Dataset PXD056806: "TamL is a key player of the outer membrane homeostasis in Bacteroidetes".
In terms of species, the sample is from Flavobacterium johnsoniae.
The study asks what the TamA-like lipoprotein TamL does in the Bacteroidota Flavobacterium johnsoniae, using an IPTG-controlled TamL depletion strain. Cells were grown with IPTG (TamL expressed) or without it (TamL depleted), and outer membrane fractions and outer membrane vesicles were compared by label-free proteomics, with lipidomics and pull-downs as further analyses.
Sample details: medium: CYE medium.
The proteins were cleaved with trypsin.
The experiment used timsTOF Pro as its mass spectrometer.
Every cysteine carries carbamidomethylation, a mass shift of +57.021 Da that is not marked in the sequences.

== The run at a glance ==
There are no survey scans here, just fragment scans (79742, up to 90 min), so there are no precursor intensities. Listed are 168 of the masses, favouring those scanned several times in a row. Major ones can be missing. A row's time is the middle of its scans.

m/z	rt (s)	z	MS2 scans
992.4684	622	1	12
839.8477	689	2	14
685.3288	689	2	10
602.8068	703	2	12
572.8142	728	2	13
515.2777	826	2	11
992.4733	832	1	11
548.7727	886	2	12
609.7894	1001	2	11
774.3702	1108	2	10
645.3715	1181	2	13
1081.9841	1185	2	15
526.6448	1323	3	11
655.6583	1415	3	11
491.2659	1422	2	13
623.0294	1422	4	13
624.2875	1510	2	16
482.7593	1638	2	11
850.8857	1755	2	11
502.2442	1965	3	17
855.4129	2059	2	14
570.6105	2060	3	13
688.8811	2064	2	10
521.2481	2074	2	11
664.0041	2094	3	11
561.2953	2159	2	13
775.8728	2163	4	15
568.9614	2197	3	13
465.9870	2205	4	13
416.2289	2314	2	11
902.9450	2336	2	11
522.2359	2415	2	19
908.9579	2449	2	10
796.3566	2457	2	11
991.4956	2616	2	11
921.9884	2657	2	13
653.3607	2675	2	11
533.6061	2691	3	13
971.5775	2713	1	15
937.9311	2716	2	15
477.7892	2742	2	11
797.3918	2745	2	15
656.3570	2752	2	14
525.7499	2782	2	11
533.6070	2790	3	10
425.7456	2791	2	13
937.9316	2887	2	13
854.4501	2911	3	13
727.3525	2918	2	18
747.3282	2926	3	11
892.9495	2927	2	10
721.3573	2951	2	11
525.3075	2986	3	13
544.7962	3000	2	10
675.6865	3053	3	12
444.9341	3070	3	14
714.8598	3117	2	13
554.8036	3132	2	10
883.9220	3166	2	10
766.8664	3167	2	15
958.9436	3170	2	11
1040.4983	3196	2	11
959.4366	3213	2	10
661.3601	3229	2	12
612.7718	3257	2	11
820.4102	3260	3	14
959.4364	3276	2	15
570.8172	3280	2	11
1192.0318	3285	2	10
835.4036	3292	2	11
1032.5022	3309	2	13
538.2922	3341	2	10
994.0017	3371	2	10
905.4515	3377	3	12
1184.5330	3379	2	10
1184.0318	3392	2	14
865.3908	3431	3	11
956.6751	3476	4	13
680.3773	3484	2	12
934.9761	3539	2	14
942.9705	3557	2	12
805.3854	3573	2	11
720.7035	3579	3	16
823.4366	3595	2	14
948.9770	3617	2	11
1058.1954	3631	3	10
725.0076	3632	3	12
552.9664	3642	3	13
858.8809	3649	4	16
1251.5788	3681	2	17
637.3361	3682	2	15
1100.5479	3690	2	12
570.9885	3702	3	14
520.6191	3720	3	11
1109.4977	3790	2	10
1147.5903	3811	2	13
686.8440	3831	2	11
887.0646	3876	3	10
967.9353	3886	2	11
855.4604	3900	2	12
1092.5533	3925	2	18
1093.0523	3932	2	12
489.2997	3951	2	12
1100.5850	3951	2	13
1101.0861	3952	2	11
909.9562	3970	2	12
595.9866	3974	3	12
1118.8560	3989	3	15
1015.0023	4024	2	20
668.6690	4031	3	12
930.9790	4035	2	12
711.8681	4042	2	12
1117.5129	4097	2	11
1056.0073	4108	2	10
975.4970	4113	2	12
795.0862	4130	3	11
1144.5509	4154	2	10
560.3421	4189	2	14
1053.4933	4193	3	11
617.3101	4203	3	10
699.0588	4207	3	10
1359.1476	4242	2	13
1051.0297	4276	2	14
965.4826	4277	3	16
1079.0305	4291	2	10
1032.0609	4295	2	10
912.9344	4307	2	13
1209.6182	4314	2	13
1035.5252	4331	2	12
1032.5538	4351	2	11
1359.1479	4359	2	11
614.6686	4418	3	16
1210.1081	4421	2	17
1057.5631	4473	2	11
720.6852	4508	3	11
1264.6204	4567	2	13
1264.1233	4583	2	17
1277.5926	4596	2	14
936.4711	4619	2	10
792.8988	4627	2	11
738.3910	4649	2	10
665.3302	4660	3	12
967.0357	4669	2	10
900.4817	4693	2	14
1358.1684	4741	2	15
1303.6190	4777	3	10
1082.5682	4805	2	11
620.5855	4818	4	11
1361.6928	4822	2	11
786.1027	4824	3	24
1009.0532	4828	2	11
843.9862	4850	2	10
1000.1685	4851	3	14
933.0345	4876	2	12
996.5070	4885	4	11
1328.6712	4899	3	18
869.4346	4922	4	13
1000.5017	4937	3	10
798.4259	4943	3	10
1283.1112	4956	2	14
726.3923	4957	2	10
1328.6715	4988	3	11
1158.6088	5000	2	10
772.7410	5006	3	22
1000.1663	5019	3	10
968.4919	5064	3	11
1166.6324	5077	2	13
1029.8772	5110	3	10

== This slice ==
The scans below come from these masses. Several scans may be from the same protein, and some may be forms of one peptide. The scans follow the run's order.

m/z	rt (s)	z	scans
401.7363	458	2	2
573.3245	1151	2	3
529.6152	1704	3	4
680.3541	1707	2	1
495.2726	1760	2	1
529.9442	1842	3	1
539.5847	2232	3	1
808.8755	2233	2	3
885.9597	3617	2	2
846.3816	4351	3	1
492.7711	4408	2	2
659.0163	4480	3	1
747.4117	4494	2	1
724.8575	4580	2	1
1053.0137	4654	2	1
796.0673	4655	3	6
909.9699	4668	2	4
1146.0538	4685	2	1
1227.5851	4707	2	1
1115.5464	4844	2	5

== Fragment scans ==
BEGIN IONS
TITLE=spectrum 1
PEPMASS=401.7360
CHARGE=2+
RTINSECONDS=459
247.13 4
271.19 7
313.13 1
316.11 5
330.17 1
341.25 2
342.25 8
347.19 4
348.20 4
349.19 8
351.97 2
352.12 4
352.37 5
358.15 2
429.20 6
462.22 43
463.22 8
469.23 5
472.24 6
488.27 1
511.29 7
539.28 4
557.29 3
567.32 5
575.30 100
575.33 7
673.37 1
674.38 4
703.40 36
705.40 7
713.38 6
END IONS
Leading candidate: VKLDEAK, very high, 98%
Source protein: RagB/SusD domain protein (Fjoh_0184, A5FNK0)
Fragment annotation: 316.11 -> internal DEA | 330.17 -> y3-NH3 | 341.25 -> b3 | 347.19 -> y3 | 429.20 -> internal LDEA | 462.22 -> y4 | 557.29 -> y5-H2O | 567.32 -> b5-H2O | 575.30 -> y5 | 703.40 -> y6

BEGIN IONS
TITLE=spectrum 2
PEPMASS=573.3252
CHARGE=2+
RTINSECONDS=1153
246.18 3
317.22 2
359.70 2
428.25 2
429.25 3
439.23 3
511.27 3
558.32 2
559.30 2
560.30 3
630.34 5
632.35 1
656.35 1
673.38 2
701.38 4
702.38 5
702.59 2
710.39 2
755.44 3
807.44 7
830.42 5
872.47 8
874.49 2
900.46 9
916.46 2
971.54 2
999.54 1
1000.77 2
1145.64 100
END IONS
Leading candidate: RSFPAAAQAVK, very high, 99%
Source protein: RagB/SusD domain protein (Fjoh_0184, A5FNK0)
Fragment annotation: 246.18 -> y2 | 317.22 -> y3 | 428.25 -> y4-NH3 | 559.30 -> b5 | 630.34 -> b6 | 673.38 -> a7 | 701.38 -> b7 | 755.44 -> y8 | 872.47 -> a9 | 900.46 -> b9 | 971.54 -> y10-H2O | 999.54 -> b10 | 1145.64 -> prec

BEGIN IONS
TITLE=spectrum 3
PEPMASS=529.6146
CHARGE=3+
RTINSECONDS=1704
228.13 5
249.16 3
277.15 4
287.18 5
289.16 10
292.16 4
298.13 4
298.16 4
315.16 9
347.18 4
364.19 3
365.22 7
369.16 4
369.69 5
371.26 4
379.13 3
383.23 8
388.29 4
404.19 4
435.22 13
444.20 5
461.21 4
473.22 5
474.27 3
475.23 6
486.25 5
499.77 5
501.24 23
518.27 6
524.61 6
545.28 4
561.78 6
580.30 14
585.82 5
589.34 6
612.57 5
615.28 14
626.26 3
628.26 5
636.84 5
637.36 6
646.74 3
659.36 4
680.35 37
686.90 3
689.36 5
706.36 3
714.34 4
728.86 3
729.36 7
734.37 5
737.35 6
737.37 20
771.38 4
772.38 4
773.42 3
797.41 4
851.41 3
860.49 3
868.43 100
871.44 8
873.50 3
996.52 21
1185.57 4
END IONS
Leading candidate: INSLYKPGVNPDNR, very high, 99%
Source protein: RagB/SusD domain protein (Fjoh_0184, A5FNK0)
Fragment annotation: 228.13 -> b2 | 249.16 -> internal LY-CO | 277.15 -> internal LY | 287.18 -> a3 | 289.16 -> y2 | 364.19 -> internal SLY | 404.19 -> y3 | 501.24 -> y4 | 580.30 -> y10 2+ | 615.28 -> y5 | 636.84 -> y11 2+ | 680.35 -> y12 2+ | 714.34 -> y6 | 728.86 -> y13-NH3 2+ | 737.37 -> y13 2+ | 771.38 -> y7 | 772.38 -> y7 M+1 | 851.41 -> y8-NH3 | 868.43 -> y8 | 873.50 -> b8 | 996.52 -> y9

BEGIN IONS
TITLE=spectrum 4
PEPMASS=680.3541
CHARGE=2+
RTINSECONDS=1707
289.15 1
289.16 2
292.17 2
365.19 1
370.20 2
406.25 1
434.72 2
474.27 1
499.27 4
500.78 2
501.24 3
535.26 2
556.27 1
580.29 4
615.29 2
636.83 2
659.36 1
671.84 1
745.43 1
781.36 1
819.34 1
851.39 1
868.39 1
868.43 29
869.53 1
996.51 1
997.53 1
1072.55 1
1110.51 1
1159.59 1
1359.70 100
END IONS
Relative to scan 3, the neutral mass is about 227.13 Da lighter. Shared peaks include scan 3's y2, y4, y5, y8, y9, y10 2+ and y11 2+.
Leading candidate: SLYKPGVNPDNR, very high, 99%
Source protein: RagB/SusD domain protein (Fjoh_0184, A5FNK0)
Fragment annotation: 289.16 -> y2 | 434.72 -> y8 2+ | 474.27 -> b4-H2O | 501.24 -> y4 | 580.29 -> y10 2+ | 615.29 -> y5 | 636.83 -> y11 2+ | 671.84 -> prec-NH3 2+ | 745.43 -> b7 | 851.39 -> y8-NH3 | 868.43 -> y8 | 996.51 -> y9 | 1159.59 -> y10 | 1359.70 -> prec

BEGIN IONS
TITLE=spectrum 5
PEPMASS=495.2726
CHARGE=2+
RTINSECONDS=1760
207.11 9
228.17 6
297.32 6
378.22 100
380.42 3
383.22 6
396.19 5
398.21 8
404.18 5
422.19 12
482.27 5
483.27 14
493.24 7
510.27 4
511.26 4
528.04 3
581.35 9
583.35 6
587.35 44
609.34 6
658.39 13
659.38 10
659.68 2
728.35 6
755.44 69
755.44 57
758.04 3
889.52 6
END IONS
Leading candidate: SFPAAAQAVK, high, 90%
Source protein: RagB/SusD domain protein (Fjoh_0184, A5FNK0)
Fragment annotation: 207.11 -> a2 | 228.17 -> y2-H2O | 378.22 -> y8 2+ | 587.35 -> y6 | 658.39 -> y7 | 755.44 -> y8

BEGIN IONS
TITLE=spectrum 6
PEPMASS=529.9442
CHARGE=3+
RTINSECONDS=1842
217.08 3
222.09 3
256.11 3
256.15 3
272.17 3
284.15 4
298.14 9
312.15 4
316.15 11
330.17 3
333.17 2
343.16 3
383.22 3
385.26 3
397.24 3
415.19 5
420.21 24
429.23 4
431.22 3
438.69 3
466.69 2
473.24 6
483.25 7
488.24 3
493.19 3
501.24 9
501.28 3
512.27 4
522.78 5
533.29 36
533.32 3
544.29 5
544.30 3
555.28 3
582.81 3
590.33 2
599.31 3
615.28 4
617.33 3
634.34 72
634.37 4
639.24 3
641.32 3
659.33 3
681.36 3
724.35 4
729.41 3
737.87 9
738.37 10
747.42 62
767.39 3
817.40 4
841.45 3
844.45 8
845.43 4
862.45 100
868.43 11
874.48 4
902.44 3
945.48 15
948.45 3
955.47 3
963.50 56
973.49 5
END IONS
Leading candidate: IN[Deamidated]SLYKPGVNPDNR, very low, 25%
Source protein: RagB/SusD domain protein (Fjoh_0184, A5FNK0), if the peptide is right
Fragment annotation: 298.14 -> b3-H2O | 316.15 -> b3 | 429.23 -> b4 | 501.24 -> y4 | 544.29 -> b10 2+ | 615.28 -> y5 | 641.32 -> b12-H2O 2+ | 737.87 -> y13 2+ | 738.37 -> y13 2+ M+1 | 868.43 -> y8 | 874.48 -> b8

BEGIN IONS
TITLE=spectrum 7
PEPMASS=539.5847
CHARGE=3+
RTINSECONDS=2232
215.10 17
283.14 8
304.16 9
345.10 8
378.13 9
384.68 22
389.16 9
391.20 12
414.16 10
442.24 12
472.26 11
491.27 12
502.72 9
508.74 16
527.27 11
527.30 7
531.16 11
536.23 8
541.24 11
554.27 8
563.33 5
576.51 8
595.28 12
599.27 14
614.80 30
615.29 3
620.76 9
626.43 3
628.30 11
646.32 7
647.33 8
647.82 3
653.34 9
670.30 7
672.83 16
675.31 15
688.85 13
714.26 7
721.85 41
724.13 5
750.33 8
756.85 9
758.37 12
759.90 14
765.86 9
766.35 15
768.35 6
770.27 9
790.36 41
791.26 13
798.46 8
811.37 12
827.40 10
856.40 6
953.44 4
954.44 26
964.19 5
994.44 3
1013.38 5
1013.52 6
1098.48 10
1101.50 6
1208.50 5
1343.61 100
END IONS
Leading candidate: SSVDKFYDNDDLAK, high, 90%
Source protein: Aspartate--tRNA ligase (aspS, A5FKJ2)
Fragment annotation: 554.27 -> internal DKFY | 614.80 -> y10 2+ | 646.32 -> b6-H2O | 721.85 -> y12 2+ | 756.85 -> y13-NH3 2+ | 790.36 -> y7 | 827.40 -> b7 | 953.44 -> y8 | 1343.61 -> y11

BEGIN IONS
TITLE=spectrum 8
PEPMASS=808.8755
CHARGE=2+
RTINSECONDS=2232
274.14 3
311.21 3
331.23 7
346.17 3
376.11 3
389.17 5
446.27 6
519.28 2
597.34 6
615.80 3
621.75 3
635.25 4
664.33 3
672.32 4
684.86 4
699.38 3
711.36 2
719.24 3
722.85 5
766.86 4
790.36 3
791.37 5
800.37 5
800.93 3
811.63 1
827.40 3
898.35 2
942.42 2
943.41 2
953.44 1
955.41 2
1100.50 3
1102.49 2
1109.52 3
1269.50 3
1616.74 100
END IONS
Same neutral mass as scan 7, in a different charge state and at about the same time. The peaks in common include that scan's b7, y7 and y8.
Leading candidate: SSVDKFYDNDDLAK, very high, 99%
Source protein: Aspartate--tRNA ligase (aspS, A5FKJ2)
Fragment annotation: 274.14 -> b3 | 331.23 -> y3 | 389.17 -> b4 | 446.27 -> y4 | 635.25 -> b11-NH3 2+ | 664.33 -> b6 | 672.32 -> y11 2+ | 790.36 -> y7 | 800.37 -> prec-NH3 2+ | 827.40 -> b7 | 942.42 -> b8 | 943.41 -> b8 M+1 | 953.44 -> y8 | 1100.50 -> y9 | 1269.50 -> b11-NH3

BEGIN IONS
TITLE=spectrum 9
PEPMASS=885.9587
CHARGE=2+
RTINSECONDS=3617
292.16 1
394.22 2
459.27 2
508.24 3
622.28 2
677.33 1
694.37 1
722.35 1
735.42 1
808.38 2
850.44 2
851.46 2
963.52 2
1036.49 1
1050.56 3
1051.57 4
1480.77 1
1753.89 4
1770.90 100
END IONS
Leading candidate: YKTDNVSLDIYGLNR, high, 90%
Source protein: RagB/SusD domain protein (Fjoh_0184, A5FNK0)
Fragment annotation: 459.27 -> y4 | 508.24 -> b4 | 622.28 -> b5 | 735.42 -> y6 | 808.38 -> b7 | 850.44 -> y7 | 963.52 -> y8 | 1036.49 -> b9 | 1050.56 -> y9 | 1051.57 -> y9 M+1 | 1770.90 -> prec

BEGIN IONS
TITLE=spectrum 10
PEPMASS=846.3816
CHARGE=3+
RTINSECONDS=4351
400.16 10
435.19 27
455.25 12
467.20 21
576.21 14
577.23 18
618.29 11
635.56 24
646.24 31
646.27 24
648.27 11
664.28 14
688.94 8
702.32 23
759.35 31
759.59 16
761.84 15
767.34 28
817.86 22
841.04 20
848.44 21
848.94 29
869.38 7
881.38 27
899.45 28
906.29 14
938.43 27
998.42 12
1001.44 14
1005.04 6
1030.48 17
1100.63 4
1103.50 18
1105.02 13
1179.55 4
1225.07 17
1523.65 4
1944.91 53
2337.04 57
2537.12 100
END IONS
Leading candidate: EAMFNAIVEENKYEFTGEMER, high, 90%
Source protein: RagB/SusD domain protein (Fjoh_0184, A5FNK0)
Fragment annotation: 435.19 -> y3 | 576.21 -> b5-NH3 | 646.27 -> b6-H2O | 664.28 -> b6 | 702.32 -> y11 2+ | 759.35 -> b7-H2O | 761.84 -> b13-NH3 2+ | 869.38 -> y7 | 998.42 -> y8 | 1103.50 -> y18 2+ | 1944.91 -> y16 | 2337.04 -> y19 | 2537.12 -> prec

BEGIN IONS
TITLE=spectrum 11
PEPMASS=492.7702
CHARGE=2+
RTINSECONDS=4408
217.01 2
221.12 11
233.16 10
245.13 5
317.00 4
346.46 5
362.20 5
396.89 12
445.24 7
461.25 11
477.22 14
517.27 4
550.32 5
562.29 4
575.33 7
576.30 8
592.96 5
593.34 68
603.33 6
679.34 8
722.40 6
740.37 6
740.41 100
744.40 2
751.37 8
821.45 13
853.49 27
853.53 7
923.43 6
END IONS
Leading candidate: MLFTFAVR, high, 90%
Source protein: RagB/SusD domain protein (Fjoh_0184, A5FNK0)
Fragment annotation: 245.13 -> b2 | 575.33 -> y5-H2O | 593.34 -> y5 | 722.40 -> y6-H2O | 740.41 -> y6 | 853.49 -> y7

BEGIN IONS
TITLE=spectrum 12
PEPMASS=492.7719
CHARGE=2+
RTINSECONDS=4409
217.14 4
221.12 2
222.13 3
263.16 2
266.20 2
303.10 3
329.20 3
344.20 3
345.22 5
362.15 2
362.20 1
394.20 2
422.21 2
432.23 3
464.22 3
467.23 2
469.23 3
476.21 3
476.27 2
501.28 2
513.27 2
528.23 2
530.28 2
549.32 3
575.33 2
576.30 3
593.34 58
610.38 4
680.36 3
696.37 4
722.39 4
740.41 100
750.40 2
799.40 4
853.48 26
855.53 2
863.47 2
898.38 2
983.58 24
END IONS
Same precursor as scan 11 and at about the same time. The peaks in common include that scan's y5, y6 and y7.
Leading candidate: MLFTFAVR, very high, 99%
Source protein: RagB/SusD domain protein (Fjoh_0184, A5FNK0)
Fragment annotation: 217.14 -> a2 | 345.22 -> y3 | 362.20 -> y6-NH3 2+ | 467.23 -> internal FTFA | 575.33 -> y5-H2O | 593.34 -> y5 | 722.39 -> y6-H2O | 740.41 -> y6 | 853.48 -> y7

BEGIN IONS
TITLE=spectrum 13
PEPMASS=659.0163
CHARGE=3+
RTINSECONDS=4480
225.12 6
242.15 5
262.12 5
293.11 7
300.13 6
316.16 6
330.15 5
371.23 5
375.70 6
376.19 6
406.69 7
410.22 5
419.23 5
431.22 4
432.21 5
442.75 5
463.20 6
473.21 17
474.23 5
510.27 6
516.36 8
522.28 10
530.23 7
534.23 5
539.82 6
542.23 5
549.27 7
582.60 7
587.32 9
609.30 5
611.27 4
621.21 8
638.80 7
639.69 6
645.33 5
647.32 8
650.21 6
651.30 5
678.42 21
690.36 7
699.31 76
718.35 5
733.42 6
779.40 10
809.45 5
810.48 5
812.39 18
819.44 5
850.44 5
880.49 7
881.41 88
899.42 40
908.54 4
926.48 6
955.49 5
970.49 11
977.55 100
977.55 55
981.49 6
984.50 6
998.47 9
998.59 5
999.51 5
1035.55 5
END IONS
Leading candidate: RSNDPELSVPAMYALALK, high, 90%
Source protein: RagB/SusD domain protein (Fjoh_0184, A5FNK0)
Fragment annotation: 406.69 -> b7 2+ | 419.23 -> internal YALA | 463.20 -> internal PAMY | 473.21 -> b4 | 647.32 -> internal PAMYAL | 678.42 -> y6 | 699.31 -> b6 | 809.45 -> y7 | 812.39 -> b7 | 880.49 -> y8 | 881.41 -> b8-H2O | 899.42 -> b8 | 970.49 -> a9 | 977.55 -> y9 | 998.47 -> b9

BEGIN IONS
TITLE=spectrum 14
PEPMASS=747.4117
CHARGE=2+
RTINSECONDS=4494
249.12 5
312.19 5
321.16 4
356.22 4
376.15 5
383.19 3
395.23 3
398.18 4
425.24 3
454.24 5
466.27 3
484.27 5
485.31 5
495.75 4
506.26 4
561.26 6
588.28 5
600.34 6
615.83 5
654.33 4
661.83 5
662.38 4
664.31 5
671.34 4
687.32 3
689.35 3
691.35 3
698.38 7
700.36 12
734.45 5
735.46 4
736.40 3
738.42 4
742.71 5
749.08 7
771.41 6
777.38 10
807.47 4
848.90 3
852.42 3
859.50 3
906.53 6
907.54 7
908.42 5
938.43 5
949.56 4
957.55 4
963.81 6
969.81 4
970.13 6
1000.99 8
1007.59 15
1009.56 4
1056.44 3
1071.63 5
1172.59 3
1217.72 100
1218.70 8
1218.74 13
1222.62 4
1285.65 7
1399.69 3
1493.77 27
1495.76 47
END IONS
Leading candidate: FEPITTATLYLPK, high, 90%
Source protein: RagB/SusD domain protein (Fjoh_0184, A5FNK0)
Fragment annotation: 312.19 -> internal PIT | 671.34 -> b6-H2O | 689.35 -> b6 | 734.45 -> y6 | 906.53 -> y8 | 1007.59 -> y9 | 1217.72 -> y11

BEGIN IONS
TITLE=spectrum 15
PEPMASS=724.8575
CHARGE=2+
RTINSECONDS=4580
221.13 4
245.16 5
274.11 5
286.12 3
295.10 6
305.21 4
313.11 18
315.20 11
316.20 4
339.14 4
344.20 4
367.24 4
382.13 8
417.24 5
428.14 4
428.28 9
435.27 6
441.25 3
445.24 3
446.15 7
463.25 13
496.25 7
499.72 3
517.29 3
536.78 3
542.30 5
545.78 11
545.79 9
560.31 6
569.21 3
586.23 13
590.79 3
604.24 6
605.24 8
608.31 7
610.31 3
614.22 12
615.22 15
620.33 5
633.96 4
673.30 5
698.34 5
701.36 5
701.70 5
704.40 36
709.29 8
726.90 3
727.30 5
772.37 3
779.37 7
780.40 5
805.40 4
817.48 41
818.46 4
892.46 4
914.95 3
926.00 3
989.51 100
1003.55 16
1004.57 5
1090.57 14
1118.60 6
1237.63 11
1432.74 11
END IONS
Leading candidate: ESNDWLFEIAPK, very high, 99%
Source protein: Transport permease protein (Fjoh_0327, A5FN61)
Fragment annotation: 313.11 -> b3-H2O | 315.20 -> y3 | 428.14 -> b4-H2O | 428.28 -> y4 | 446.15 -> b4 | 608.31 -> y10-NH3 2+ | 614.22 -> b5-H2O | 704.40 -> y6 | 727.30 -> b6-H2O | 817.48 -> y7 | 1003.55 -> y8 | 1118.60 -> y9

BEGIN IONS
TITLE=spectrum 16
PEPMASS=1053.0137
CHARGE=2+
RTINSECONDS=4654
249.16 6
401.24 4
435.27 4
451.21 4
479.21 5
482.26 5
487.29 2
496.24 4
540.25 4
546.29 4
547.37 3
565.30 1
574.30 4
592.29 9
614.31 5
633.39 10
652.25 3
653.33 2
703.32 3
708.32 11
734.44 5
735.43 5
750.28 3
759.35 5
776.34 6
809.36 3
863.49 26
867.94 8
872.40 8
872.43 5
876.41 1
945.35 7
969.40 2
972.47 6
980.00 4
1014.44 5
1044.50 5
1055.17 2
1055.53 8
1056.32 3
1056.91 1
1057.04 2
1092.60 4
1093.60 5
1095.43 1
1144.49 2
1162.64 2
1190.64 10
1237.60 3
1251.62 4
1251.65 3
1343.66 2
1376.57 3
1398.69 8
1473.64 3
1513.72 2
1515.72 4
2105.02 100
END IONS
Leading candidate: YLSDLDFCEVETPYLIK, very high, 99%
Source protein: Aspartate--tRNA ligase (aspS, A5FKJ2)
Fragment annotation: 249.16 -> a2 | 451.21 -> a4 | 479.21 -> b4 | 487.29 -> internal PYLI | 592.29 -> b5 | 633.39 -> y5 | 734.44 -> y6 | 863.49 -> y7 | 1014.44 -> b8 | 1044.50 -> prec-NH3 2+ | 1251.62 -> y10 | 1398.69 -> y11 | 1513.72 -> y12

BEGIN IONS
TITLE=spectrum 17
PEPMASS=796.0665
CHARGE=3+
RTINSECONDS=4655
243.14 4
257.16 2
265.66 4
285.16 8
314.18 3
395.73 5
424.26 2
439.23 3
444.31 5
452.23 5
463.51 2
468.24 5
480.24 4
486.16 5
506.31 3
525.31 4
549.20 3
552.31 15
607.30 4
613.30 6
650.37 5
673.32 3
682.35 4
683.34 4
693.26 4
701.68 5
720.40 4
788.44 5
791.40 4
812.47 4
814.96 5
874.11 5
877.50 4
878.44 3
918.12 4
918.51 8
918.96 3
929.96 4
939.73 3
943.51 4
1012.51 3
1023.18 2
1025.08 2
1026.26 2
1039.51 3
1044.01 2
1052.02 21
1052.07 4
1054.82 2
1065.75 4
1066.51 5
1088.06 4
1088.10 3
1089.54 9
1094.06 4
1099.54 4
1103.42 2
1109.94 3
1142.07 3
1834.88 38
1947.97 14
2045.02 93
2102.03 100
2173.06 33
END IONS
Leading candidate: GGVAGPLPFVFYDYDQTDLRR, high, 90%
Source protein: RagB/SusD domain protein (Fjoh_0184, A5FNK0)
Fragment annotation: 257.16 -> a4 | 285.16 -> b4 | 439.23 -> b6 | 444.31 -> y3 | 452.23 -> y7 2+ | 552.31 -> b7 | 788.44 -> y6 | 877.50 -> b10-H2O | 1066.51 -> y8 | 1834.88 -> y14 | 1947.97 -> y15 | 2045.02 -> y16 | 2102.03 -> y17 | 2173.06 -> y18

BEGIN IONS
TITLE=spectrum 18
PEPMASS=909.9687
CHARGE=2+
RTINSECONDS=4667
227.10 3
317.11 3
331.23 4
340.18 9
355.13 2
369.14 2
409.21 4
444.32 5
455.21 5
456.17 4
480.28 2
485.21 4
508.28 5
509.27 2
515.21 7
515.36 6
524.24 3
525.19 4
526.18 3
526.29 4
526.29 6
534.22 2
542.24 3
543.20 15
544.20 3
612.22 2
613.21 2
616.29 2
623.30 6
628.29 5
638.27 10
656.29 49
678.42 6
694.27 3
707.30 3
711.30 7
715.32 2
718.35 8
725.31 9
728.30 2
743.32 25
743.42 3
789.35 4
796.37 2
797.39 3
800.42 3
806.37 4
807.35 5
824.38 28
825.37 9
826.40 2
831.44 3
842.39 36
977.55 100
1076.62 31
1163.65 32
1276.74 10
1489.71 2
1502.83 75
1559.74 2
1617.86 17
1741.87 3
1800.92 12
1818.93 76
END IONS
Relative to scan 13, this peptide measures about 156.10 Da lighter. The peaks in common include scan 13's y6 and y9. Shifted by that mass: that scan's b4 to 317.11 (b3 here), b6 to 543.20 (b5 here), b7 to 656.29 (b6 here), b8 to 743.32 (b7 here), b9 to 842.39 (b8 here).
Leading candidate: SNDPELSVPAMYALALK, very high, 99%
Source protein: RagB/SusD domain protein (Fjoh_0184, A5FNK0)
Fragment annotation: 317.11 -> b3 | 331.23 -> y3 | 340.18 -> internal PEL | 444.32 -> y4 | 455.21 -> internal DPEL | 456.17 -> internal NDPE | 515.21 -> a5 | 515.36 -> y5 | 525.19 -> b5-H2O | 526.18 -> b5-NH3 | 526.29 -> internal PELSV | 543.20 -> b5 | 628.29 -> a6 | 656.29 -> b6 | 678.42 -> y6 | 715.32 -> a7 | 725.31 -> b7-H2O | 743.32 -> b7 | 800.42 -> y15-H2O 2+ | 824.38 -> b8-H2O | 825.37 -> b8-NH3 | 842.39 -> b8 | 977.55 -> y9 | 1076.62 -> y10 | 1163.65 -> y11 | 1276.74 -> y12 | 1502.83 -> y14 | 1559.74 -> b15 | 1617.86 -> y15 | 1818.93 -> prec

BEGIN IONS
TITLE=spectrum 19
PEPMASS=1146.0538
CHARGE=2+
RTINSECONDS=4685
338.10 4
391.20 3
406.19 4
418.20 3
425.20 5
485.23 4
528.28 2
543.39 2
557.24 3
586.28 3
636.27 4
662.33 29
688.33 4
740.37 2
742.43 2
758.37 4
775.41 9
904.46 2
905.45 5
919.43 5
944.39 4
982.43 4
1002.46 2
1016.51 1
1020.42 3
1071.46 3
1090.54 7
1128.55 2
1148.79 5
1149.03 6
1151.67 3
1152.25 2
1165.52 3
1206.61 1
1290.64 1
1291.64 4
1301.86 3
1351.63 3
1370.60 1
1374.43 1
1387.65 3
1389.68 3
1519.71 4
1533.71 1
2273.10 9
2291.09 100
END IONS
Leading candidate: NQEITTAGGESLWELPFADGR, high, 90%
Source protein: RagB/SusD domain protein (Fjoh_0184, A5FNK0)
Fragment annotation: 418.20 -> y4 | 485.23 -> b4 | 586.28 -> b5 | 662.33 -> y6 | 740.37 -> b7-H2O | 758.37 -> b7 | 775.41 -> y7 | 904.46 -> y8 | 1071.46 -> b11-NH3 | 1090.54 -> y9 | 1290.64 -> y11 | 1370.60 -> b13-NH3 | 1387.65 -> b13 | 1533.71 -> y14 | 2291.09 -> prec

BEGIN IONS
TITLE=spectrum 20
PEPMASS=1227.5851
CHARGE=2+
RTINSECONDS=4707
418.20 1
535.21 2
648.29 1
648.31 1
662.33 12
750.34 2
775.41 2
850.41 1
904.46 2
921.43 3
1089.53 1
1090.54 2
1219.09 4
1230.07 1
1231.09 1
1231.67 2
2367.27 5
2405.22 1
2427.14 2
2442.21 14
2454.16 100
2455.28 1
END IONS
Relative to scan 19, the neutral mass is about 163.06 Da heavier. Shared peaks include that scan's y4, y6, y7, y8 and y9. Shifted by that mass: scan 19's b4 to 648.29 (b5 here), b7 to 921.43 (b8 here).
Leading candidate: YNQEITTAGGESLWELPFADGR, high, 90%
Source protein: RagB/SusD domain protein (Fjoh_0184, A5FNK0)
Fragment annotation: 418.20 -> y4 | 535.21 -> b4 | 648.29 -> b5 | 662.33 -> y6 | 775.41 -> y7 | 850.41 -> b7 | 904.46 -> y8 | 921.43 -> b8 | 1090.54 -> y9 | 1219.09 -> prec-NH3 2+ | 2454.16 -> prec

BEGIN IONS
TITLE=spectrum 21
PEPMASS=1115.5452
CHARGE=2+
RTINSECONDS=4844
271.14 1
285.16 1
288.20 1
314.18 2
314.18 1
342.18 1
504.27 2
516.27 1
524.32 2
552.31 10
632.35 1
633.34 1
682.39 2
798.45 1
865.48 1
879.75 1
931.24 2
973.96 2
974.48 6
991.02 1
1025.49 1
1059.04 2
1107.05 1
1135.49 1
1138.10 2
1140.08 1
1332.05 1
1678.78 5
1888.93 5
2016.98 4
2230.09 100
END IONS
Relative to scan 17, this peptide measures about 156.10 Da lighter. Shared peaks include scan 17's b4 and b7. Moved by the same mass: scan 17's y3 to 288.20 (y2 here), y6 to 632.35 (y5 here), y14 to 1678.78 (y13 here), y16 to 1888.93 (y15 here), y18 to 2016.98 (y17 here).
Leading candidate: GGVAGPLPFVFYDYDQTDLR, high, 90%
Source protein: RagB/SusD domain protein (Fjoh_0184, A5FNK0)
Fragment annotation: 285.16 -> b4 | 288.20 -> y2 | 314.18 -> a5 | 342.18 -> b5 | 504.27 -> y4 | 524.32 -> a7 | 552.31 -> b7 | 632.35 -> y5 | 1107.05 -> prec-NH3 2+ | 1678.78 -> y13 | 1888.93 -> y15 | 2016.98 -> y17 | 2230.09 -> prec

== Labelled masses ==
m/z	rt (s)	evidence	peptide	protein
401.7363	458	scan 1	VKLDEAK	RagB/SusD domain protein (A5FNK0)
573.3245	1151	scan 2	RSFPAAAQAVK	RagB/SusD domain protein (A5FNK0)
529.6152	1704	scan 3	INSLYKPGVNPDNR	RagB/SusD domain protein (A5FNK0)
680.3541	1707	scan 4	SLYKPGVNPDNR	RagB/SusD domain protein (A5FNK0)
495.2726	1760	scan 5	SFPAAAQAVK	RagB/SusD domain protein (A5FNK0)
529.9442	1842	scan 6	IN[Deamidated]SLYKPGVNPDNR (only a guess)	RagB/SusD domain protein (A5FNK0), if the peptide is right
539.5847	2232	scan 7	SSVDKFYDNDDLAK	aspS
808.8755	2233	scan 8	SSVDKFYDNDDLAK	aspS
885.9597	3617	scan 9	YKTDNVSLDIYGLNR	RagB/SusD domain protein (A5FNK0)
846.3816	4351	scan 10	EAMFNAIVEENKYEFTGEMER	RagB/SusD domain protein (A5FNK0)
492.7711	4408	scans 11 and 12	MLFTFAVR	RagB/SusD domain protein (A5FNK0)
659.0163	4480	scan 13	RSNDPELSVPAMYALALK	RagB/SusD domain protein (A5FNK0)
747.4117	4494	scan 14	FEPITTATLYLPK	RagB/SusD domain protein (A5FNK0)
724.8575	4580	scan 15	ESNDWLFEIAPK	Transport permease protein (A5FN61)
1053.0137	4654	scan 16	YLSDLDFCEVETPYLIK	aspS
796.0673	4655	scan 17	GGVAGPLPFVFYDYDQTDLRR	RagB/SusD domain protein (A5FNK0)
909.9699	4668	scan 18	SNDPELSVPAMYALALK	RagB/SusD domain protein (A5FNK0)
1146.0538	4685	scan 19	NQEITTAGGESLWELPFADGR	RagB/SusD domain protein (A5FNK0)
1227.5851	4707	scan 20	YNQEITTAGGESLWELPFADGR	RagB/SusD domain protein (A5FNK0)
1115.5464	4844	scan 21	GGVAGPLPFVFYDYDQTDLR	RagB/SusD domain protein (A5FNK0)

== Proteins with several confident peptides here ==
- Scans 1, 2, 3, 4, 5, 9, 10, 11, 12, 13, 14, 17, 18, 19, 20 and 21: 15 peptides of RagB/SusD domain protein (Fjoh_0184, A5FNK0). These scans cover residues 170-182, 246-263, 287-308, 311-318, 334-354, 444-454, 466-486, 498-504, 528-542 and 568-581 of its 604 residues. Scan 6 may belong here too.
- Scans 7, 8 and 16: 2 peptides of Aspartate--tRNA ligase (aspS, A5FKJ2). These scans cover residues 154-170 and 362-375 of its 583 residues.